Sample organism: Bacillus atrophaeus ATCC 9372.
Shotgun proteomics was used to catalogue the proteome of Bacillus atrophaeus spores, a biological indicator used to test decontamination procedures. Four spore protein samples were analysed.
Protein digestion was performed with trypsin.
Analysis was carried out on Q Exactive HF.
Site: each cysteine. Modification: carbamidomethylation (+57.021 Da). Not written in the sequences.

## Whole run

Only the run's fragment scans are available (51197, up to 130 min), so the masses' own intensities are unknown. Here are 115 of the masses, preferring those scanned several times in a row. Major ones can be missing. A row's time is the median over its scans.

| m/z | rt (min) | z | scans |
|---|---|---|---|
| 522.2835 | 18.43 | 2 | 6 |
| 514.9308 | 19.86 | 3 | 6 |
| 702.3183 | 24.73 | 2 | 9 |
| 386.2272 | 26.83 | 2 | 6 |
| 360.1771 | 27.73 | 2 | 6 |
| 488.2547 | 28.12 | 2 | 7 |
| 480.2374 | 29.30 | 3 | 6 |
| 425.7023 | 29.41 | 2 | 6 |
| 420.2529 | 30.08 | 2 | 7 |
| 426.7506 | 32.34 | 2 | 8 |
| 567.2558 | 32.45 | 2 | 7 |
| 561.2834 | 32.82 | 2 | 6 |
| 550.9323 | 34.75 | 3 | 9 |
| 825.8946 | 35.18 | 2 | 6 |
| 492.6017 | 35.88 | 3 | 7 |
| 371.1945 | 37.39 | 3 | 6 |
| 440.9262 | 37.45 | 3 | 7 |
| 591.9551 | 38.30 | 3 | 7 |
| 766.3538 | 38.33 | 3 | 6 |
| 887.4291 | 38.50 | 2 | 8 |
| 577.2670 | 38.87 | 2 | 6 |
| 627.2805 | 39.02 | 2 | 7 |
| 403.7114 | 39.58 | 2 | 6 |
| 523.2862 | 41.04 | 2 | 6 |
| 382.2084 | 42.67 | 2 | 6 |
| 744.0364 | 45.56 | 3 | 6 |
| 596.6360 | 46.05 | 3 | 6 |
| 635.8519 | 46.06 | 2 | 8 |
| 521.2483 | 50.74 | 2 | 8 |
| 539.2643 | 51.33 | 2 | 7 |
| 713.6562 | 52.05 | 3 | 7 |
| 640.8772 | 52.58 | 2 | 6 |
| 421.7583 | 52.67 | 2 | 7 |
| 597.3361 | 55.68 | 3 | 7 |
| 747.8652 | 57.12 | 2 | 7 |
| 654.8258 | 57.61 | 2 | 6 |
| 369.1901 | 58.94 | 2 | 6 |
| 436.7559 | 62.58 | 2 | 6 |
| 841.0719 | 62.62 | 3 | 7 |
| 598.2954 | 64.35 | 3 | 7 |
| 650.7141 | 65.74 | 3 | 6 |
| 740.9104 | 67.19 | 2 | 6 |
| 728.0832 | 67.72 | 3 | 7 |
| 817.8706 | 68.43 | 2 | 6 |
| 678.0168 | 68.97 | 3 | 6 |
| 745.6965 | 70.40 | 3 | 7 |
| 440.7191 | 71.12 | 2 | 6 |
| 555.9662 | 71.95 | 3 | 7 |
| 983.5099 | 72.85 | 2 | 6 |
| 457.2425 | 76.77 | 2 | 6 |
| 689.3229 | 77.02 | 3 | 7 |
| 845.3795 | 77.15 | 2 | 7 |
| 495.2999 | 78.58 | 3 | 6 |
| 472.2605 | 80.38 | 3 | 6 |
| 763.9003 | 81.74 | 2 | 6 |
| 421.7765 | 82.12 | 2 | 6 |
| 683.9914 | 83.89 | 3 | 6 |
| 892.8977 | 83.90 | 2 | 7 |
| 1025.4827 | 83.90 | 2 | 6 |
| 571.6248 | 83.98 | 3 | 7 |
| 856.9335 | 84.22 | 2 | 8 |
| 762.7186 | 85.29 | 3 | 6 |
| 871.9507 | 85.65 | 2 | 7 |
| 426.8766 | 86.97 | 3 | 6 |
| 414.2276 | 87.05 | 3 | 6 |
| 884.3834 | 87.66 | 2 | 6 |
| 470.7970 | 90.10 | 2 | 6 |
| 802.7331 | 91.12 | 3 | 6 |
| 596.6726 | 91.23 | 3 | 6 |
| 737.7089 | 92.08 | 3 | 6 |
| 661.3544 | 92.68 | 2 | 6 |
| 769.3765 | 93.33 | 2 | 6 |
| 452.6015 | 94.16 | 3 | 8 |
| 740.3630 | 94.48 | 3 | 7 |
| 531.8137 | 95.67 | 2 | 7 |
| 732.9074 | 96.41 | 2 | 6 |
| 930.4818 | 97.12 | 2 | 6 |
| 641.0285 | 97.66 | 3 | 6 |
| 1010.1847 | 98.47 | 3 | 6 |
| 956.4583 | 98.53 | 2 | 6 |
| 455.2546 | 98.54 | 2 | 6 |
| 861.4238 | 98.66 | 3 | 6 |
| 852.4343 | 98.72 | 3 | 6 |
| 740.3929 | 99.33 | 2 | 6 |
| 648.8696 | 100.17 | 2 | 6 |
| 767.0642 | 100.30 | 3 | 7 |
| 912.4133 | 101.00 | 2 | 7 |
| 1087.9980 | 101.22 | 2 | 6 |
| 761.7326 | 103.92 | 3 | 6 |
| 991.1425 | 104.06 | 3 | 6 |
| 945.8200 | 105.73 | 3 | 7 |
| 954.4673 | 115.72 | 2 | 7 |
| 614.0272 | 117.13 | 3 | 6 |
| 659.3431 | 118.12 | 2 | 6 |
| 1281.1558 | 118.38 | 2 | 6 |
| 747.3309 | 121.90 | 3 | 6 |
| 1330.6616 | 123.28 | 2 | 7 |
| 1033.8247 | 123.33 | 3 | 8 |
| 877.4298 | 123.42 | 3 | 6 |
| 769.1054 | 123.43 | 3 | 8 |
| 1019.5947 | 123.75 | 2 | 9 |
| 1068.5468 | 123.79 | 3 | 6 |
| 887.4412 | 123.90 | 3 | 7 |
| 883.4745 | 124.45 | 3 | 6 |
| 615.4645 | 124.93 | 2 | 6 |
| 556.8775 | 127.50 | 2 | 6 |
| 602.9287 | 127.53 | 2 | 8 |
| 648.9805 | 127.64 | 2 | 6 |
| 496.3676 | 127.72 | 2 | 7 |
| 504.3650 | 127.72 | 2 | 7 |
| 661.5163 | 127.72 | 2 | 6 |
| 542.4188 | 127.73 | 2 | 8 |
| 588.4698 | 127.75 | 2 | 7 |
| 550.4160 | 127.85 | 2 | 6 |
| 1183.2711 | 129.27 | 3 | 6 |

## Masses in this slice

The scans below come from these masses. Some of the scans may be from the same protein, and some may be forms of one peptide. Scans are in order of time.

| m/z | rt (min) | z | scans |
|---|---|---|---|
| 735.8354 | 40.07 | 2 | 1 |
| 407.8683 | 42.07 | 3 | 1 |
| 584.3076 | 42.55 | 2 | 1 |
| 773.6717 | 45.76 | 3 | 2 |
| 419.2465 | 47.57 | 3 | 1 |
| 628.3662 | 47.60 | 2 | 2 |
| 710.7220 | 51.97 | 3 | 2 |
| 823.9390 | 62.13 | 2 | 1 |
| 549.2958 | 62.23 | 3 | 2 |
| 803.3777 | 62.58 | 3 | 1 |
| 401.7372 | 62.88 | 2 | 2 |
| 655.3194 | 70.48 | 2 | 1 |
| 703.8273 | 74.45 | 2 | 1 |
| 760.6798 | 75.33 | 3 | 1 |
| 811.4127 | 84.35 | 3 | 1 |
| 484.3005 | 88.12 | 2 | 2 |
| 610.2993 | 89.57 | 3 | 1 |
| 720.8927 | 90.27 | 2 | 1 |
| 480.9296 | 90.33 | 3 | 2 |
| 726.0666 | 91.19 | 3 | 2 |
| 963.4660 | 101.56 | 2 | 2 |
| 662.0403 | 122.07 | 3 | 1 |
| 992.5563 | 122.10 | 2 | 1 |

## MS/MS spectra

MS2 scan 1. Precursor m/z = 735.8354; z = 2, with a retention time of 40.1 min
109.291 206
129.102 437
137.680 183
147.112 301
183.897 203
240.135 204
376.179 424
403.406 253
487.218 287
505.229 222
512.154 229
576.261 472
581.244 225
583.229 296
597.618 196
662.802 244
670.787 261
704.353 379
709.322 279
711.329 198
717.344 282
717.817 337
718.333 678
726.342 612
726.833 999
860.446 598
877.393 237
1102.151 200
Marked peaks: none
Matches: not identified

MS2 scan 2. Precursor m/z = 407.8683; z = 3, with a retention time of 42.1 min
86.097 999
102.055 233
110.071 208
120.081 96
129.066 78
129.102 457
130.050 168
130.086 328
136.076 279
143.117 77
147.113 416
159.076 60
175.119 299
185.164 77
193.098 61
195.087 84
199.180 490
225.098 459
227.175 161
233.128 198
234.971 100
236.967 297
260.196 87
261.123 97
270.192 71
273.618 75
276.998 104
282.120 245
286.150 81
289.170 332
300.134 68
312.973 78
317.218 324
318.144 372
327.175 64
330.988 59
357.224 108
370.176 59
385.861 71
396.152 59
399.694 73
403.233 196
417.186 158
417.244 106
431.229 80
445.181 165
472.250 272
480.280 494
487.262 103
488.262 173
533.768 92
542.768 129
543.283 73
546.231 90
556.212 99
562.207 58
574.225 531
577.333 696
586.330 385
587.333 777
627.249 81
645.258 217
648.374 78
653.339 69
Marked peaks:
147.113,y1
260.196,y2
317.218,y3
480.280,y4
577.333,y5
289.170,y5++
648.374,y6
225.098,b2
282.120,b3
445.181,b4
574.225,b5
645.258,b6
129.102,y1-H2O
130.086,y1-NH3
556.212,b5-H2O
627.249,b6-H2O
417.186,a4
546.231,a5
195.087,internal HG
233.128,internal PY-CO
261.123,internal PY
318.144,internal PYG
431.229,internal PYGI
86.097,immonium L/I
102.055,immonium E
110.071,immonium H
136.076,immonium Y
Matches: {"SHGYEAPYGIK": 0.99}

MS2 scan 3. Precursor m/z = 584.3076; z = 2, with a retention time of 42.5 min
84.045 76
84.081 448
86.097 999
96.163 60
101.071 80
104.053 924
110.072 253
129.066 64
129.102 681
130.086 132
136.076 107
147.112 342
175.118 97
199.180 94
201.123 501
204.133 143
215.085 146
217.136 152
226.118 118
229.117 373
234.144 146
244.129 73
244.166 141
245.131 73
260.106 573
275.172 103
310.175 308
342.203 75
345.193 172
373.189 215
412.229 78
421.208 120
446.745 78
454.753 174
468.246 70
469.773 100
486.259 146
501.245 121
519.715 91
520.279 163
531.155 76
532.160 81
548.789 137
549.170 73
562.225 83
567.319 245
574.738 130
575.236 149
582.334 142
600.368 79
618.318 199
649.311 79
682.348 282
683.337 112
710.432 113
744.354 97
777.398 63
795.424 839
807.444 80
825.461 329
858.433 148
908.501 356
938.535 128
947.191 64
Marked peaks:
147.112,y1
310.175,y2
567.319,y4
682.348,y5
795.424,y6
908.501,y7
454.753,y7++
520.279,y8++
548.789,y9++
129.066,b2
260.106,b3
373.189,b4
858.433,b8
129.102,y1-H2O
130.086,y1-NH3
421.208,y3-H2O
101.071,a2
345.193,a4
201.123,internal ID-CO
217.136,internal MI-CO
229.117,internal ID
244.129,internal DK
245.131,internal MI
342.203,internal IID
84.045,immonium E-H2O
84.081,immonium K-NH3
86.097,immonium L/I
104.053,immonium M
136.076,immonium Y
Matches: {"AGMIIDKEYK": 0.99}

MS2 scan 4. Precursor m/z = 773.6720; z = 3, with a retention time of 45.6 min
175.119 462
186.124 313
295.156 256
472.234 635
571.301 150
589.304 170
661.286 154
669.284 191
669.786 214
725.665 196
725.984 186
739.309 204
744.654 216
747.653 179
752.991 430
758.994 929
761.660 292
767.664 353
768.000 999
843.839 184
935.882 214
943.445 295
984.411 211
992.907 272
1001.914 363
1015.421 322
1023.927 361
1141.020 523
Marked peaks: none
Matches: no confident match

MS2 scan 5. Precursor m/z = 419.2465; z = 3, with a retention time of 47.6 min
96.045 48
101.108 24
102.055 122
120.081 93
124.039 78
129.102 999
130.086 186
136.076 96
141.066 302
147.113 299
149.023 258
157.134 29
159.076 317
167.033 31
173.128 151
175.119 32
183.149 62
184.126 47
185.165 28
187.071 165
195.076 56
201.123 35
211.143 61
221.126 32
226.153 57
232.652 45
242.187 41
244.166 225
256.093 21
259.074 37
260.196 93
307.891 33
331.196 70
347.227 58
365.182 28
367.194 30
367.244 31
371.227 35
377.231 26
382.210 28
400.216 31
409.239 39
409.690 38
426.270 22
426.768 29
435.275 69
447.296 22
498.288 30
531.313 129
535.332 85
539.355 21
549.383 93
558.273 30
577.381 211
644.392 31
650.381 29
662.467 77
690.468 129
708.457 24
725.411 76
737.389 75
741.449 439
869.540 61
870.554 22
Marked peaks:
147.113,y1
244.166,y2
331.196,y3
531.313,y5
644.392,y6
741.449,y7
371.227,y7++
869.540,y8
435.275,y8++
535.332,y10++
187.071,b2
725.411,b7
129.102,y1-H2O
130.086,y1-NH3
226.153,y2-H2O
400.216,y4-H2O
426.270,y8-H2O++
426.768,y8-NH3++
256.093,b3-H2O
159.076,a2
498.288,internal PIISS
101.108,immonium K
102.055,immonium E
Matches: {"GESLKPIISSPK": 0.99}

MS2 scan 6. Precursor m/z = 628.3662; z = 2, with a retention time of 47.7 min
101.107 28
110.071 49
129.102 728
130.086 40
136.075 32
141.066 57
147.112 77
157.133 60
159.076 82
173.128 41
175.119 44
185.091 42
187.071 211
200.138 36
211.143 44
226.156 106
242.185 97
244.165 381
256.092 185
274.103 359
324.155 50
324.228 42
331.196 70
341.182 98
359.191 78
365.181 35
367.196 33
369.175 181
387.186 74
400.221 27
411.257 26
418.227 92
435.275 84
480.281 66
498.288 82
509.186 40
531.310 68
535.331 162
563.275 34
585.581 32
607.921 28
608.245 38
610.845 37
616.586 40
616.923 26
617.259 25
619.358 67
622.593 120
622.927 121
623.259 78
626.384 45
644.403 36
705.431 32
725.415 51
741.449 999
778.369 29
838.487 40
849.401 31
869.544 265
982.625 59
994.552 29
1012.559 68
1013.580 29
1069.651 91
The same neutral mass as scan 5, at another charge and at about the same time. The peaks in common include scan 5's y2, y3, y5, y6, y7, y8, y8++ and y10++.
Marked peaks:
147.112,y1
244.165,y2
331.196,y3
418.227,y4
531.310,y5
644.403,y6
741.449,y7
869.544,y8
435.275,y8++
982.625,y9
1069.651,y10
535.331,y10++
187.071,b2
274.103,b3
387.186,b4
725.415,b7
838.487,b8
1012.559,b10
129.102,y1-H2O
130.086,y1-NH3
226.156,y2-H2O
400.221,y4-H2O
626.384,y6-H2O
256.092,b3-H2O
369.175,b4-H2O
994.552,b10-H2O
159.076,a2
359.191,a4
619.358,precursor-H2O++
185.091,internal SP
211.143,internal PI
242.185,internal LK
324.228,internal PII
411.257,internal PIIS
498.288,internal PIISS
101.107,immonium K
Matches: {"GESLKPIISSPK": 0.99}

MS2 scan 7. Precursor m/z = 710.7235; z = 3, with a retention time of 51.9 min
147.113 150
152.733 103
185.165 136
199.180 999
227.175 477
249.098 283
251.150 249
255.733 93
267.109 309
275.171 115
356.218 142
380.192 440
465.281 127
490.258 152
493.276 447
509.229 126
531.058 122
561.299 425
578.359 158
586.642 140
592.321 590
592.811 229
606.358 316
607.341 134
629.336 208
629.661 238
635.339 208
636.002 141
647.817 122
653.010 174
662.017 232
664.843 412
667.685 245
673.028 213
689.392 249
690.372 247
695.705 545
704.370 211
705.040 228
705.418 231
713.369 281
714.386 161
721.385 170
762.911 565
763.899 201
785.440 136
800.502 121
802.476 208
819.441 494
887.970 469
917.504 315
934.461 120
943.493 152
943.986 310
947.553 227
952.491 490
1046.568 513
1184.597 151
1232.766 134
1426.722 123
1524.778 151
Marked peaks:
147.113,y1
275.171,y2
490.258,y4
561.299,y5
689.392,y6
802.476,y7
917.504,y8
713.369,y12++
1524.778,y13
762.911,y13++
819.441,y14++
887.970,y15++
592.321,y15+++
952.491,y16++
673.028,y17+++
227.175,b2
356.218,b3
493.276,b4
606.358,b5
705.418,b6
947.553,b8
607.341,b10++
664.843,b11++
721.385,b12++
785.440,b13++
647.817,y11-H2O++
704.370,y12-H2O++
943.493,y16-H2O++
943.986,y16-NH3++
800.502,b7-H2O
465.281,b8-H2O++
199.180,a2
705.040,precursor-NH3+++
249.098,internal EH-H2O
251.150,internal HI
267.109,internal EH
380.192,internal IEH
Matches: {"IIEHIVLEHEDIKATNQK": 0.99}

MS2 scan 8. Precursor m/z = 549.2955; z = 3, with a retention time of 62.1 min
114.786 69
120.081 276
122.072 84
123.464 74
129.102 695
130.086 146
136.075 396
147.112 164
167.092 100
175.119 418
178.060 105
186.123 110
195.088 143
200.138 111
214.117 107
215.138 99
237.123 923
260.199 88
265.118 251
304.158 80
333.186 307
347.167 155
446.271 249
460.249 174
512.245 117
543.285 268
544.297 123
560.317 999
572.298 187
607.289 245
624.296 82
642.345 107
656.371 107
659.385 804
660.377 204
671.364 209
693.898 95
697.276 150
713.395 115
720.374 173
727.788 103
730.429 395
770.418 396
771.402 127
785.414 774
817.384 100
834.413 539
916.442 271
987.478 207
Marked peaks:
175.119,y1
333.186,y3
446.271,y4
560.317,y5
659.385,y6
730.429,y7
572.298,b5
671.364,b6
785.414,b7
916.442,b8
987.478,b9
642.345,y6-NH3
713.395,y7-NH3
543.285,precursor-H2O+++
186.123,internal VN-CO
214.117,internal VN
Matches: {"KVNTEVNMAVNLGTR": 0.99}

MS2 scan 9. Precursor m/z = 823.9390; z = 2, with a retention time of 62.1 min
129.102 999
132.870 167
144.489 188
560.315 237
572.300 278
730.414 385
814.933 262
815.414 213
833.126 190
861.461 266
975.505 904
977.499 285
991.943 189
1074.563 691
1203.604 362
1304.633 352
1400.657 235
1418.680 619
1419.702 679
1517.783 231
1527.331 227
Marked peaks:
560.315,y5
730.414,y7
861.461,y8
975.505,y9
1074.563,y10
1203.604,y11
1304.633,y12
1418.680,y13
1517.783,y14
572.300,b5
814.933,precursor-NH3++
Matches: {"KVNTEVNMAVNLGTR with an M+1 precursor": 0.99}

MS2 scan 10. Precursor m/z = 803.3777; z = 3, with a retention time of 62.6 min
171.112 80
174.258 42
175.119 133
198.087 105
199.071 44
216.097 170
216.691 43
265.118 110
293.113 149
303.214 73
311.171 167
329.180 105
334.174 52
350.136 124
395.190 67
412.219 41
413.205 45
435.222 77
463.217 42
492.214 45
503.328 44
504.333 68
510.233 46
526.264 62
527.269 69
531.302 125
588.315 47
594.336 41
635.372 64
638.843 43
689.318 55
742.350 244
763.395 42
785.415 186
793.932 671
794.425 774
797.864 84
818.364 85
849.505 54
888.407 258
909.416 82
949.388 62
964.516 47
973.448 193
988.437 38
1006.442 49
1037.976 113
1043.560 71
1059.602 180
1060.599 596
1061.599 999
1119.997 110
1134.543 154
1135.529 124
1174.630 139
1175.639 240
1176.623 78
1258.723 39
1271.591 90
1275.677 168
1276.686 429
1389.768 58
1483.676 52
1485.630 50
Marked peaks:
303.214,y2
594.336,y5
1134.543,y10
1271.591,y11
1483.676,y13
742.350,y13++
888.407,y15++
973.448,y17++
1037.976,y18++
171.112,b2
334.174,b3
463.217,b4
797.864,y14-H2O++
435.222,a4
Matches: {"AVYEGIYEPDHPQADESGFRK": 0.90}

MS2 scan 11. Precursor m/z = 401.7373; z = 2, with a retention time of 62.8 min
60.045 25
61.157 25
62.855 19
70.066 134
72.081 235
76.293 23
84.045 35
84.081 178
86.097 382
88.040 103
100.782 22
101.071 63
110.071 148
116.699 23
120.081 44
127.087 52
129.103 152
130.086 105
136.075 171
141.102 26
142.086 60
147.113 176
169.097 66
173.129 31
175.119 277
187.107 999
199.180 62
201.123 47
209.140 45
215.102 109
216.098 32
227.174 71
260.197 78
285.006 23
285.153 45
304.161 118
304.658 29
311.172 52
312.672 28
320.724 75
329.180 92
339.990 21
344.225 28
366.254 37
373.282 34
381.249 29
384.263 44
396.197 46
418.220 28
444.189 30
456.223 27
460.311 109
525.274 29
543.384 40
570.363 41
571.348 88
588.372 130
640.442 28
Marked peaks:
147.113,y1
260.197,y2
373.282,y3
460.311,y4
588.372,y5
344.225,y6++
215.102,b2
129.103,y1-H2O
130.086,y1-NH3
570.363,y5-H2O
571.348,y5-NH3
88.040,a1
187.107,a2
173.129,internal SL-CO
199.180,internal LI-CO
201.123,internal SL
216.098,internal QS
227.174,internal LI
311.172,internal QSL-H2O
329.180,internal QSL
60.045,immonium S
72.081,immonium V
84.045,immonium Q-NH3
84.081,immonium K-NH3
86.097,immonium L/I
101.071,immonium Q
Matches: {"DVQSLIK": 0.99}

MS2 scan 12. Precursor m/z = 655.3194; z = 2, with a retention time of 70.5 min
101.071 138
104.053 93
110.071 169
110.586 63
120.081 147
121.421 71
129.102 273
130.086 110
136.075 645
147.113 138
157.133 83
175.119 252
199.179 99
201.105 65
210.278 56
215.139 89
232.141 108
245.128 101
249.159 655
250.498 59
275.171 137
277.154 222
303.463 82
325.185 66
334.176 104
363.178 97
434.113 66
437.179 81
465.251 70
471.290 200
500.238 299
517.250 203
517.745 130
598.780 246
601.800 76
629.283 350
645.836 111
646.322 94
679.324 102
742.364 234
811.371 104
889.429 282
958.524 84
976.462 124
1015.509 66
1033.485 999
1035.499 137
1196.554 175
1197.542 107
Marked peaks:
175.119,y1
232.141,y2
363.178,y3
500.238,y4
629.283,y5
742.364,y6
889.429,y7
976.462,y8
1033.485,y9
517.250,y9++
1196.554,y10
598.780,y10++
277.154,b2
334.176,b3
249.159,a2
646.322,precursor-H2O++
104.053,immonium M
110.071,immonium H
120.081,immonium F
136.075,immonium Y
Matches: {"IYGSFIEHMGR": 0.99}

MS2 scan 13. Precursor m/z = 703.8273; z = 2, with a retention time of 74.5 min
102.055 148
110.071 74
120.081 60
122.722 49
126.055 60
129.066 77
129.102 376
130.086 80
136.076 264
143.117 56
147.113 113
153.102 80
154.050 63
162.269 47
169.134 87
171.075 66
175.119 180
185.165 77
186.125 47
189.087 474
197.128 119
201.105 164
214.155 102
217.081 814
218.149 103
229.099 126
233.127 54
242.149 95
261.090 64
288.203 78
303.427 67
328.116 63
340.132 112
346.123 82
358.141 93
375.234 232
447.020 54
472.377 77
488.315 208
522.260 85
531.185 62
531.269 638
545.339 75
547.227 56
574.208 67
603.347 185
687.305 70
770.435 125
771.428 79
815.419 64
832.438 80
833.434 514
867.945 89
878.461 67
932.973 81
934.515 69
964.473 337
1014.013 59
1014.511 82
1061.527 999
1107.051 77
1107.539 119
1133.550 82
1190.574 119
Marked peaks:
175.119,y1
288.203,y2
375.234,y3
488.315,y4
603.347,y5
833.434,y7
964.473,y8
1061.527,y9
531.269,y9++
1190.574,y10
217.081,b2
346.123,b3
815.419,y7-H2O
522.260,y9-H2O++
328.116,b3-H2O
189.087,a2
201.105,internal PM-CO
229.099,internal PM
261.090,internal ME
340.132,internal EPM-H2O
358.141,internal EPM
102.055,immonium E
Matches: {"SEEPMETDISLR": 0.99}

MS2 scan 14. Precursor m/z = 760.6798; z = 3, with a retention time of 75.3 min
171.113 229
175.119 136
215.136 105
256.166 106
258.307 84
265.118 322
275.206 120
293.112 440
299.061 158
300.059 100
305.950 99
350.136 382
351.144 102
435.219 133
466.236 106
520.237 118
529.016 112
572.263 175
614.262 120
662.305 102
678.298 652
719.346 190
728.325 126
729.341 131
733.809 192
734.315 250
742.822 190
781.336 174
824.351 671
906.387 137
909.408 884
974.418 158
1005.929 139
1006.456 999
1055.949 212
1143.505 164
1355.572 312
Against scan 10, the neutral mass is about 128.09 Da lighter. Shared peaks include scan 10's b2. Shifted by that mass: scan 10's y2 to 175.119 (y1 here), y5 to 466.236 (y4 here), y10 to 1006.456 (y9 here), y11 to 1143.505 (y10 here), y13 to 1355.572 (y12 here).
Marked peaks:
175.119,y1
466.236,y4
781.336,y7
909.408,y8
1006.456,y9
1143.505,y10
572.263,y10++
1355.572,y12
678.298,y12++
742.822,y13++
824.351,y14++
171.113,b2
520.237,b5
733.809,y13-H2O++
734.315,y13-NH3++
265.118,internal YE-CO
293.112,internal YE
Matches: {"AVYEGIYEPDHPQADESGFR": 0.99}

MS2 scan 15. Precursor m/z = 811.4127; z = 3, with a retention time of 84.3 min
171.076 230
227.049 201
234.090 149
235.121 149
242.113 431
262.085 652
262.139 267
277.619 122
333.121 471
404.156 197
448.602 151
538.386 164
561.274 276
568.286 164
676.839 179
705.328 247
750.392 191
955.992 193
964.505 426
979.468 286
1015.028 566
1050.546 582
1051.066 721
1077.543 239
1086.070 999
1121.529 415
Marked peaks:
262.139,y2
979.468,y9
568.286,y10++
964.505,y17++
1015.028,y18++
1050.546,y19++
1086.070,y20++
262.085,b2
333.121,b3
404.156,b4
955.992,y17-NH3++
1077.543,b20-NH3++
234.090,a2
Matches: {"TCAATNTTLHLIRPLGFSTDDK": 0.90}

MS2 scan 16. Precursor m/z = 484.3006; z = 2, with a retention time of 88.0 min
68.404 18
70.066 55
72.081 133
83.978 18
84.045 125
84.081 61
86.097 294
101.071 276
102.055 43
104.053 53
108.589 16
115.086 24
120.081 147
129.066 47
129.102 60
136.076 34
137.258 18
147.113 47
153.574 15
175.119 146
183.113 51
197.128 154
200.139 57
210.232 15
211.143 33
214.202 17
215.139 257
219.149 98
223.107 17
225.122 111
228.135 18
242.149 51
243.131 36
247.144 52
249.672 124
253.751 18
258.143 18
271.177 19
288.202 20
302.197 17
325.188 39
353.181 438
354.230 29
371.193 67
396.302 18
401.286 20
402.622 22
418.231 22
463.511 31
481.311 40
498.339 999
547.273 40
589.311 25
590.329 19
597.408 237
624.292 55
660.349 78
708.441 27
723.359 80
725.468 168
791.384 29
Marked peaks:
175.119,y1
288.202,y2
401.286,y3
498.339,y4
249.672,y4++
597.408,y5
725.468,y6
243.131,b2
371.193,b3
271.177,y2-NH3
481.311,y4-NH3
708.441,y6-NH3
225.122,b2-H2O
353.181,b3-H2O
102.055,a1
215.139,a2
197.128,internal VP
200.139,internal QV-CO
211.143,internal PL
228.135,internal QV
242.149,internal LQ
325.188,internal QVP
70.066,immonium P
72.081,immonium V
84.045,immonium E-H2O
86.097,immonium L/I
101.071,immonium Q
Matches: {"ELQVPLIR": 0.99}

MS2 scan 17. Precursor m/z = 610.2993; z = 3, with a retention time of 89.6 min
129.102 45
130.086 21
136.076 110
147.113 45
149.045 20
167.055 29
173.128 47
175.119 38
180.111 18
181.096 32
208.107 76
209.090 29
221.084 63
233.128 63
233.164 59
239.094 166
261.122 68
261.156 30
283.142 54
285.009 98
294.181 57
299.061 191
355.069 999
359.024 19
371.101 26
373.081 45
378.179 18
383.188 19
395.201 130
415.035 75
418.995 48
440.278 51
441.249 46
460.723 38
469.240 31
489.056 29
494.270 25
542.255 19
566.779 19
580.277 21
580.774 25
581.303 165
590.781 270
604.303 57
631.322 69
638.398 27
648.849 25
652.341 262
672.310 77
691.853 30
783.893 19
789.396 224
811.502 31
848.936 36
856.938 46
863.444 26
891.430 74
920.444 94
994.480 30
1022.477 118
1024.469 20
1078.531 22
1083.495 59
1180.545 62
Marked peaks:
175.119,y1
395.201,y3
494.270,y4
581.303,y5
652.341,y6
789.396,y7
920.444,y8
460.723,y8++
1083.495,y9
542.255,y9++
1180.545,y10
590.781,y10++
672.310,y11++
378.179,y3-NH3
208.107,b2-H2O
209.090,b2-NH3
469.240,b4-NH3
631.322,b5-H2O
891.430,b7-H2O
1022.477,b8-H2O
580.277,b9-H2O++
580.774,b9-NH3++
604.303,precursor-H2O+++
233.128,internal YP-CO
261.122,internal YP
136.076,immonium Y
Matches: {"QPIFYPYMHASVYGR": 0.99}

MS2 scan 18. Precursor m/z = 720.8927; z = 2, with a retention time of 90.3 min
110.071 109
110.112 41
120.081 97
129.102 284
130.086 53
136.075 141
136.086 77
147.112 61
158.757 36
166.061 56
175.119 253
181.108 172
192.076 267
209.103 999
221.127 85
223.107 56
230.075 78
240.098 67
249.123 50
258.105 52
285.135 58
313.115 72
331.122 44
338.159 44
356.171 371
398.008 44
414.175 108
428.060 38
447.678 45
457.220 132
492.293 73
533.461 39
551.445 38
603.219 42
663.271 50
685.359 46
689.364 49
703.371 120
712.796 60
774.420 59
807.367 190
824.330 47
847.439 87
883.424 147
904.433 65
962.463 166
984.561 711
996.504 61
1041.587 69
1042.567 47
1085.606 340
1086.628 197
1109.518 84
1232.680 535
Marked peaks:
175.119,y1
774.420,y6
984.561,y8
1085.606,y9
1232.680,y10
209.103,b2
356.171,b3
457.220,b4
338.159,b3-H2O
181.108,a2
221.127,internal FT-CO
249.123,internal FT
285.135,internal HF
110.071,immonium H
120.081,immonium F
Matches: {"AHFTPLSWNVIR": 0.99}

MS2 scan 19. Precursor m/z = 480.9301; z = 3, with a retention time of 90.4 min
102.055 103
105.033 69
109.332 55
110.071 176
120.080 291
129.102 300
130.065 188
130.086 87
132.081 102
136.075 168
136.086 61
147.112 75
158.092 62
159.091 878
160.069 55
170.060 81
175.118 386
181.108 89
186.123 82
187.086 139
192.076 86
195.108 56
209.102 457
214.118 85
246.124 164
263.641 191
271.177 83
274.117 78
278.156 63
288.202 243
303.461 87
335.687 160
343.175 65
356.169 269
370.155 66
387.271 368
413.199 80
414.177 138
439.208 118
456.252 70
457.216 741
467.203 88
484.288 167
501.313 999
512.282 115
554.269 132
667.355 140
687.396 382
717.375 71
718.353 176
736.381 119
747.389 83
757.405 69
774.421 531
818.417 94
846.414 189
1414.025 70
The same neutral mass as scan 18, at another charge and at about the same time. Recurring here: scan 18's b2, b3, b4, y1 and y6.
Marked peaks:
175.118,y1
288.202,y2
387.271,y3
501.313,y4
687.396,y5
774.421,y6
209.102,b2
356.169,b3
457.216,b4
554.269,b5
667.355,b6
158.092,y1-NH3
271.177,y2-NH3
484.288,y4-NH3
335.687,y5-NH3++
757.405,y6-NH3
439.208,b4-H2O
736.381,b7-H2O
181.108,a2
186.123,internal NV-CO
214.118,internal NV
246.124,internal SW-CO
274.117,internal SW
110.071,immonium H
120.080,immonium F
159.091,immonium W
Matches: {"AHFTPLSWNVIR": 0.99}

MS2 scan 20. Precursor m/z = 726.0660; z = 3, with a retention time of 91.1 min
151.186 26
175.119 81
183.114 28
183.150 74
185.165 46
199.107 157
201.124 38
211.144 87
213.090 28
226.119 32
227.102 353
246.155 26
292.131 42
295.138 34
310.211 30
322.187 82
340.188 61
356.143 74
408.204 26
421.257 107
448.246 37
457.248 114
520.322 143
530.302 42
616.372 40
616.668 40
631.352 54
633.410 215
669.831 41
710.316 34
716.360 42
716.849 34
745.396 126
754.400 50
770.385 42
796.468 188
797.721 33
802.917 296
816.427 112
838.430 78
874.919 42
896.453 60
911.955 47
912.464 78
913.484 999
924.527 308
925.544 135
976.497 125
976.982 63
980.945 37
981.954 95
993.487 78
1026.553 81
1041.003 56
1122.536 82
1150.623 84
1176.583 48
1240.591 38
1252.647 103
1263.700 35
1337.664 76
Marked peaks:
175.119,y1
246.155,y2
530.302,y5
631.352,y6
745.396,y7
816.427,y8
913.484,y9
457.248,y9++
1026.553,y10
1252.647,y12
322.187,b3
421.257,b4
520.322,b5
633.410,b6
796.468,b7
924.527,b8
1150.623,b10
1263.700,b11
896.453,y9-NH3
448.246,y9-H2O++
183.150,internal IP-CO
199.107,internal PE-CO
211.144,internal IP
226.119,internal QP
227.102,internal PE
292.131,internal YQ
340.188,internal PEI
Matches: {"ALHVVLYQPEIPANTGNIAR": 0.99}

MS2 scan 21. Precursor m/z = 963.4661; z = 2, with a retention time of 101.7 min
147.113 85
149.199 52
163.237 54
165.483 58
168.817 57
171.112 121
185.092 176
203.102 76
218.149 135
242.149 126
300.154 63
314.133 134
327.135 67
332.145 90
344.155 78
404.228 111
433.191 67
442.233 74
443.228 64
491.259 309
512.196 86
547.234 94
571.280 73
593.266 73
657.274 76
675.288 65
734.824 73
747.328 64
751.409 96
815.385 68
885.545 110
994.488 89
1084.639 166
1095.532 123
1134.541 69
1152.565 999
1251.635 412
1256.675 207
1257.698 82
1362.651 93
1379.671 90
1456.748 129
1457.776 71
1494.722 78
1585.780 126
Marked peaks:
147.113,y1
218.149,y2
404.228,y3
491.259,y4
751.409,y6
994.488,y8
1095.532,y9
1152.565,y10
1251.635,y11
1379.671,y12
203.102,b2
332.145,b3
433.191,b4
547.234,b5
675.288,b6
1134.541,y10-H2O
1362.651,y12-NH3
185.092,b2-H2O
314.133,b3-H2O
657.274,b6-H2O
344.155,internal TNQ
Matches: {"TTETNQVGTNEFLSWAK": 0.99}

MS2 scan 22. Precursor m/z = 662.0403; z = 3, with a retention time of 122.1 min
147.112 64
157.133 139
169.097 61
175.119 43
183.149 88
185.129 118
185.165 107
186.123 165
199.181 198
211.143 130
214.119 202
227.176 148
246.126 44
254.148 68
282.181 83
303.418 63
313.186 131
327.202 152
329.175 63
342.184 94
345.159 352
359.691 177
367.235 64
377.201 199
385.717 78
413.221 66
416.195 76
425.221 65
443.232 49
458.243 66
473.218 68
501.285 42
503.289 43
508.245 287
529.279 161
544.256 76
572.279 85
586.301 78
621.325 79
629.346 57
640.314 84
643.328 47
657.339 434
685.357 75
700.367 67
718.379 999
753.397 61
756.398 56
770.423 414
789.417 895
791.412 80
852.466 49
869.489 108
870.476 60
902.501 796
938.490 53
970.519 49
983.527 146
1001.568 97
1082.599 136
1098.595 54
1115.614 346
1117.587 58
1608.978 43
Marked peaks:
147.112,y1
377.201,y3
508.245,y4
621.325,y5
718.379,y6
359.691,y6++
789.417,y7
902.501,y8
1001.568,y9
501.285,y9++
1115.614,y10
185.129,b2
345.159,b3
458.243,b4
529.279,b5
657.339,b6
770.423,b7
869.489,b8
983.527,b9
1082.599,b10
700.367,y6-H2O
1098.595,y10-NH3
640.314,b6-NH3
753.397,b7-NH3
852.466,b8-NH3
157.133,a2
629.346,a6
169.097,internal AP
183.149,internal PI-CO
186.123,internal VN-CO
211.143,internal PI
214.119,internal VN
282.181,internal IAP
313.186,internal LAQ
327.202,internal LVN
342.184,internal PIM
413.221,internal APIM
416.195,internal ACLA
443.232,internal PIMT
473.218,internal CLAQ
Matches: {"IACLAQLVNVIAPIMTEK": 0.99}

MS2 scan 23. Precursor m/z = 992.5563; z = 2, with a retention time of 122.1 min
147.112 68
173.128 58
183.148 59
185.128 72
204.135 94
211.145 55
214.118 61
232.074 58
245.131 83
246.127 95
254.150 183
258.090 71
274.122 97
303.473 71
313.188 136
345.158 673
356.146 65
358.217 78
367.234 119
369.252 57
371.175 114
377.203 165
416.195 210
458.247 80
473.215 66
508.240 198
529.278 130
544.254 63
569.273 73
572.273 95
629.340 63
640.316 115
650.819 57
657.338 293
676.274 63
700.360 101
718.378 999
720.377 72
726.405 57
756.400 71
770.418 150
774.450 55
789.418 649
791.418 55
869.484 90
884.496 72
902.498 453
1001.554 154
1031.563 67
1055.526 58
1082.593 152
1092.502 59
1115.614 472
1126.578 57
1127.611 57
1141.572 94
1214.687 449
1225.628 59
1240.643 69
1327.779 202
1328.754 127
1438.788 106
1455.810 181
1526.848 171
Same neutral mass as scan 22, in a different charge state and at about the same time. Recurring here: scan 22's y1, y3, y4, y6, y7, y8, y9 and y10.
Marked peaks:
147.112,y1
377.203,y3
508.240,y4
718.378,y6
789.418,y7
902.498,y8
1001.554,y9
1115.614,y10
1214.687,y11
1327.779,y12
1455.810,y13
1526.848,y14
185.128,b2
345.158,b3
458.247,b4
529.278,b5
657.338,b6
770.418,b7
869.484,b8
1082.593,b10
700.360,y6-H2O
884.496,y8-H2O
1438.788,y13-NH3
640.316,b6-NH3
629.340,a6
183.148,internal PI-CO
211.145,internal PI
214.118,internal VN
232.074,internal AC
245.131,internal IM
246.127,internal CL-CO
274.122,internal CL
313.188,internal LAQ
416.195,internal ACLA
473.215,internal CLAQ
572.273,internal PIMTE
Matches: {"IACLAQLVNVIAPIMTEK": 0.99}

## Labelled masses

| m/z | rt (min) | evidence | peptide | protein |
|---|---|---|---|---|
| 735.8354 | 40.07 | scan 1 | unknown | - |
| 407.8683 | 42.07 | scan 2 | SHGYEAPYGIK | non-reducing end alpha-L-arabinofuranosidase (A0ABN3ZCB6) |
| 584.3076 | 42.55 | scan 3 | AGMIIDKEYK | non-reducing end alpha-L-arabinofuranosidase (A0ABN3ZCB6) |
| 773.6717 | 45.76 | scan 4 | unknown | - |
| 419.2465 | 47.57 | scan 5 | GESLKPIISSPK | non-reducing end alpha-L-arabinofuranosidase (A0ABN3ZCB6) |
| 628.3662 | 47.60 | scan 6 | GESLKPIISSPK | non-reducing end alpha-L-arabinofuranosidase (A0ABN3ZCB6) |
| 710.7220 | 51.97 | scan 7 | IIEHIVLEHEDIKATNQK | non-reducing end alpha-L-arabinofuranosidase (A0ABN3ZCB6) |
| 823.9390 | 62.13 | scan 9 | KVNTEVNMAVNLGTR with an M+1 precursor | non-reducing end alpha-L-arabinofuranosidase (A0ABN3ZCB6) |
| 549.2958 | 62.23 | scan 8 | KVNTEVNMAVNLGTR | non-reducing end alpha-L-arabinofuranosidase (A0ABN3ZCB6) |
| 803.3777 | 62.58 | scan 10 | AVYEGIYEPDHPQADESGFRK | non-reducing end alpha-L-arabinofuranosidase (A0ABN3ZCB6) |
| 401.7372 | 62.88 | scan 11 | DVQSLIK | non-reducing end alpha-L-arabinofuranosidase (A0ABN3ZCB6) |
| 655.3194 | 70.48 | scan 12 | IYGSFIEHMGR | non-reducing end alpha-L-arabinofuranosidase (A0ABN3ZCB6) |
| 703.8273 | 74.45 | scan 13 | SEEPMETDISLR | non-reducing end alpha-L-arabinofuranosidase (A0ABN3ZCB6) |
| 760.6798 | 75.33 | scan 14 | AVYEGIYEPDHPQADESGFR | non-reducing end alpha-L-arabinofuranosidase (A0ABN3ZCB6) |
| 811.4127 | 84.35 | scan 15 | TCAATNTTLHLIRPLGFSTDDK | Putative tRNA (cytidine(34)-2'-O)-methyltransferase (A0ABM5LU44) |
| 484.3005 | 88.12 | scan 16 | ELQVPLIR | non-reducing end alpha-L-arabinofuranosidase (A0ABN3ZCB6) |
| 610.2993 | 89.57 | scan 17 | QPIFYPYMHASVYGR | non-reducing end alpha-L-arabinofuranosidase (A0ABN3ZCB6) |
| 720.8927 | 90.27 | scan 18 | AHFTPLSWNVIR | non-reducing end alpha-L-arabinofuranosidase (A0ABN3ZCB6) |
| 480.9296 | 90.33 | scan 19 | AHFTPLSWNVIR | non-reducing end alpha-L-arabinofuranosidase (A0ABN3ZCB6) |
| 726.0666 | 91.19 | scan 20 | ALHVVLYQPEIPANTGNIAR | Putative tRNA (cytidine(34)-2'-O)-methyltransferase (A0ABM5LU44) |
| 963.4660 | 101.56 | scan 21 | TTETNQVGTNEFLSWAK | non-reducing end alpha-L-arabinofuranosidase (A0ABN3ZCB6) |
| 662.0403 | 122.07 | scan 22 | IACLAQLVNVIAPIMTEK | non-reducing end alpha-L-arabinofuranosidase (A0ABN3ZCB6) |
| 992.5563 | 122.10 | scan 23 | IACLAQLVNVIAPIMTEK | non-reducing end alpha-L-arabinofuranosidase (A0ABN3ZCB6) |

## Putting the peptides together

- Scans 2, 3, 5, 6, 7, 8, 9, 10, 11, 12, 13, 14, 16, 17, 18, 19, 21, 22 and 23: 15 peptides of non-reducing end alpha-L-arabinofuranosidase (BATR1942_12120, A0ABN3ZCB6). These scans cover residues 4-13, 21-67, 99-130, 156-166, 344-361, 368-394, 427-438, 445-462 and 484-495 of its 498 residues.
- Scans 15 and 20: 2 peptides of Putative tRNA (cytidine(34)-2'-O)-methyltransferase (BATR1942_02060, A0ABM5LU44). These scans cover residues 2-43 of its 157 residues.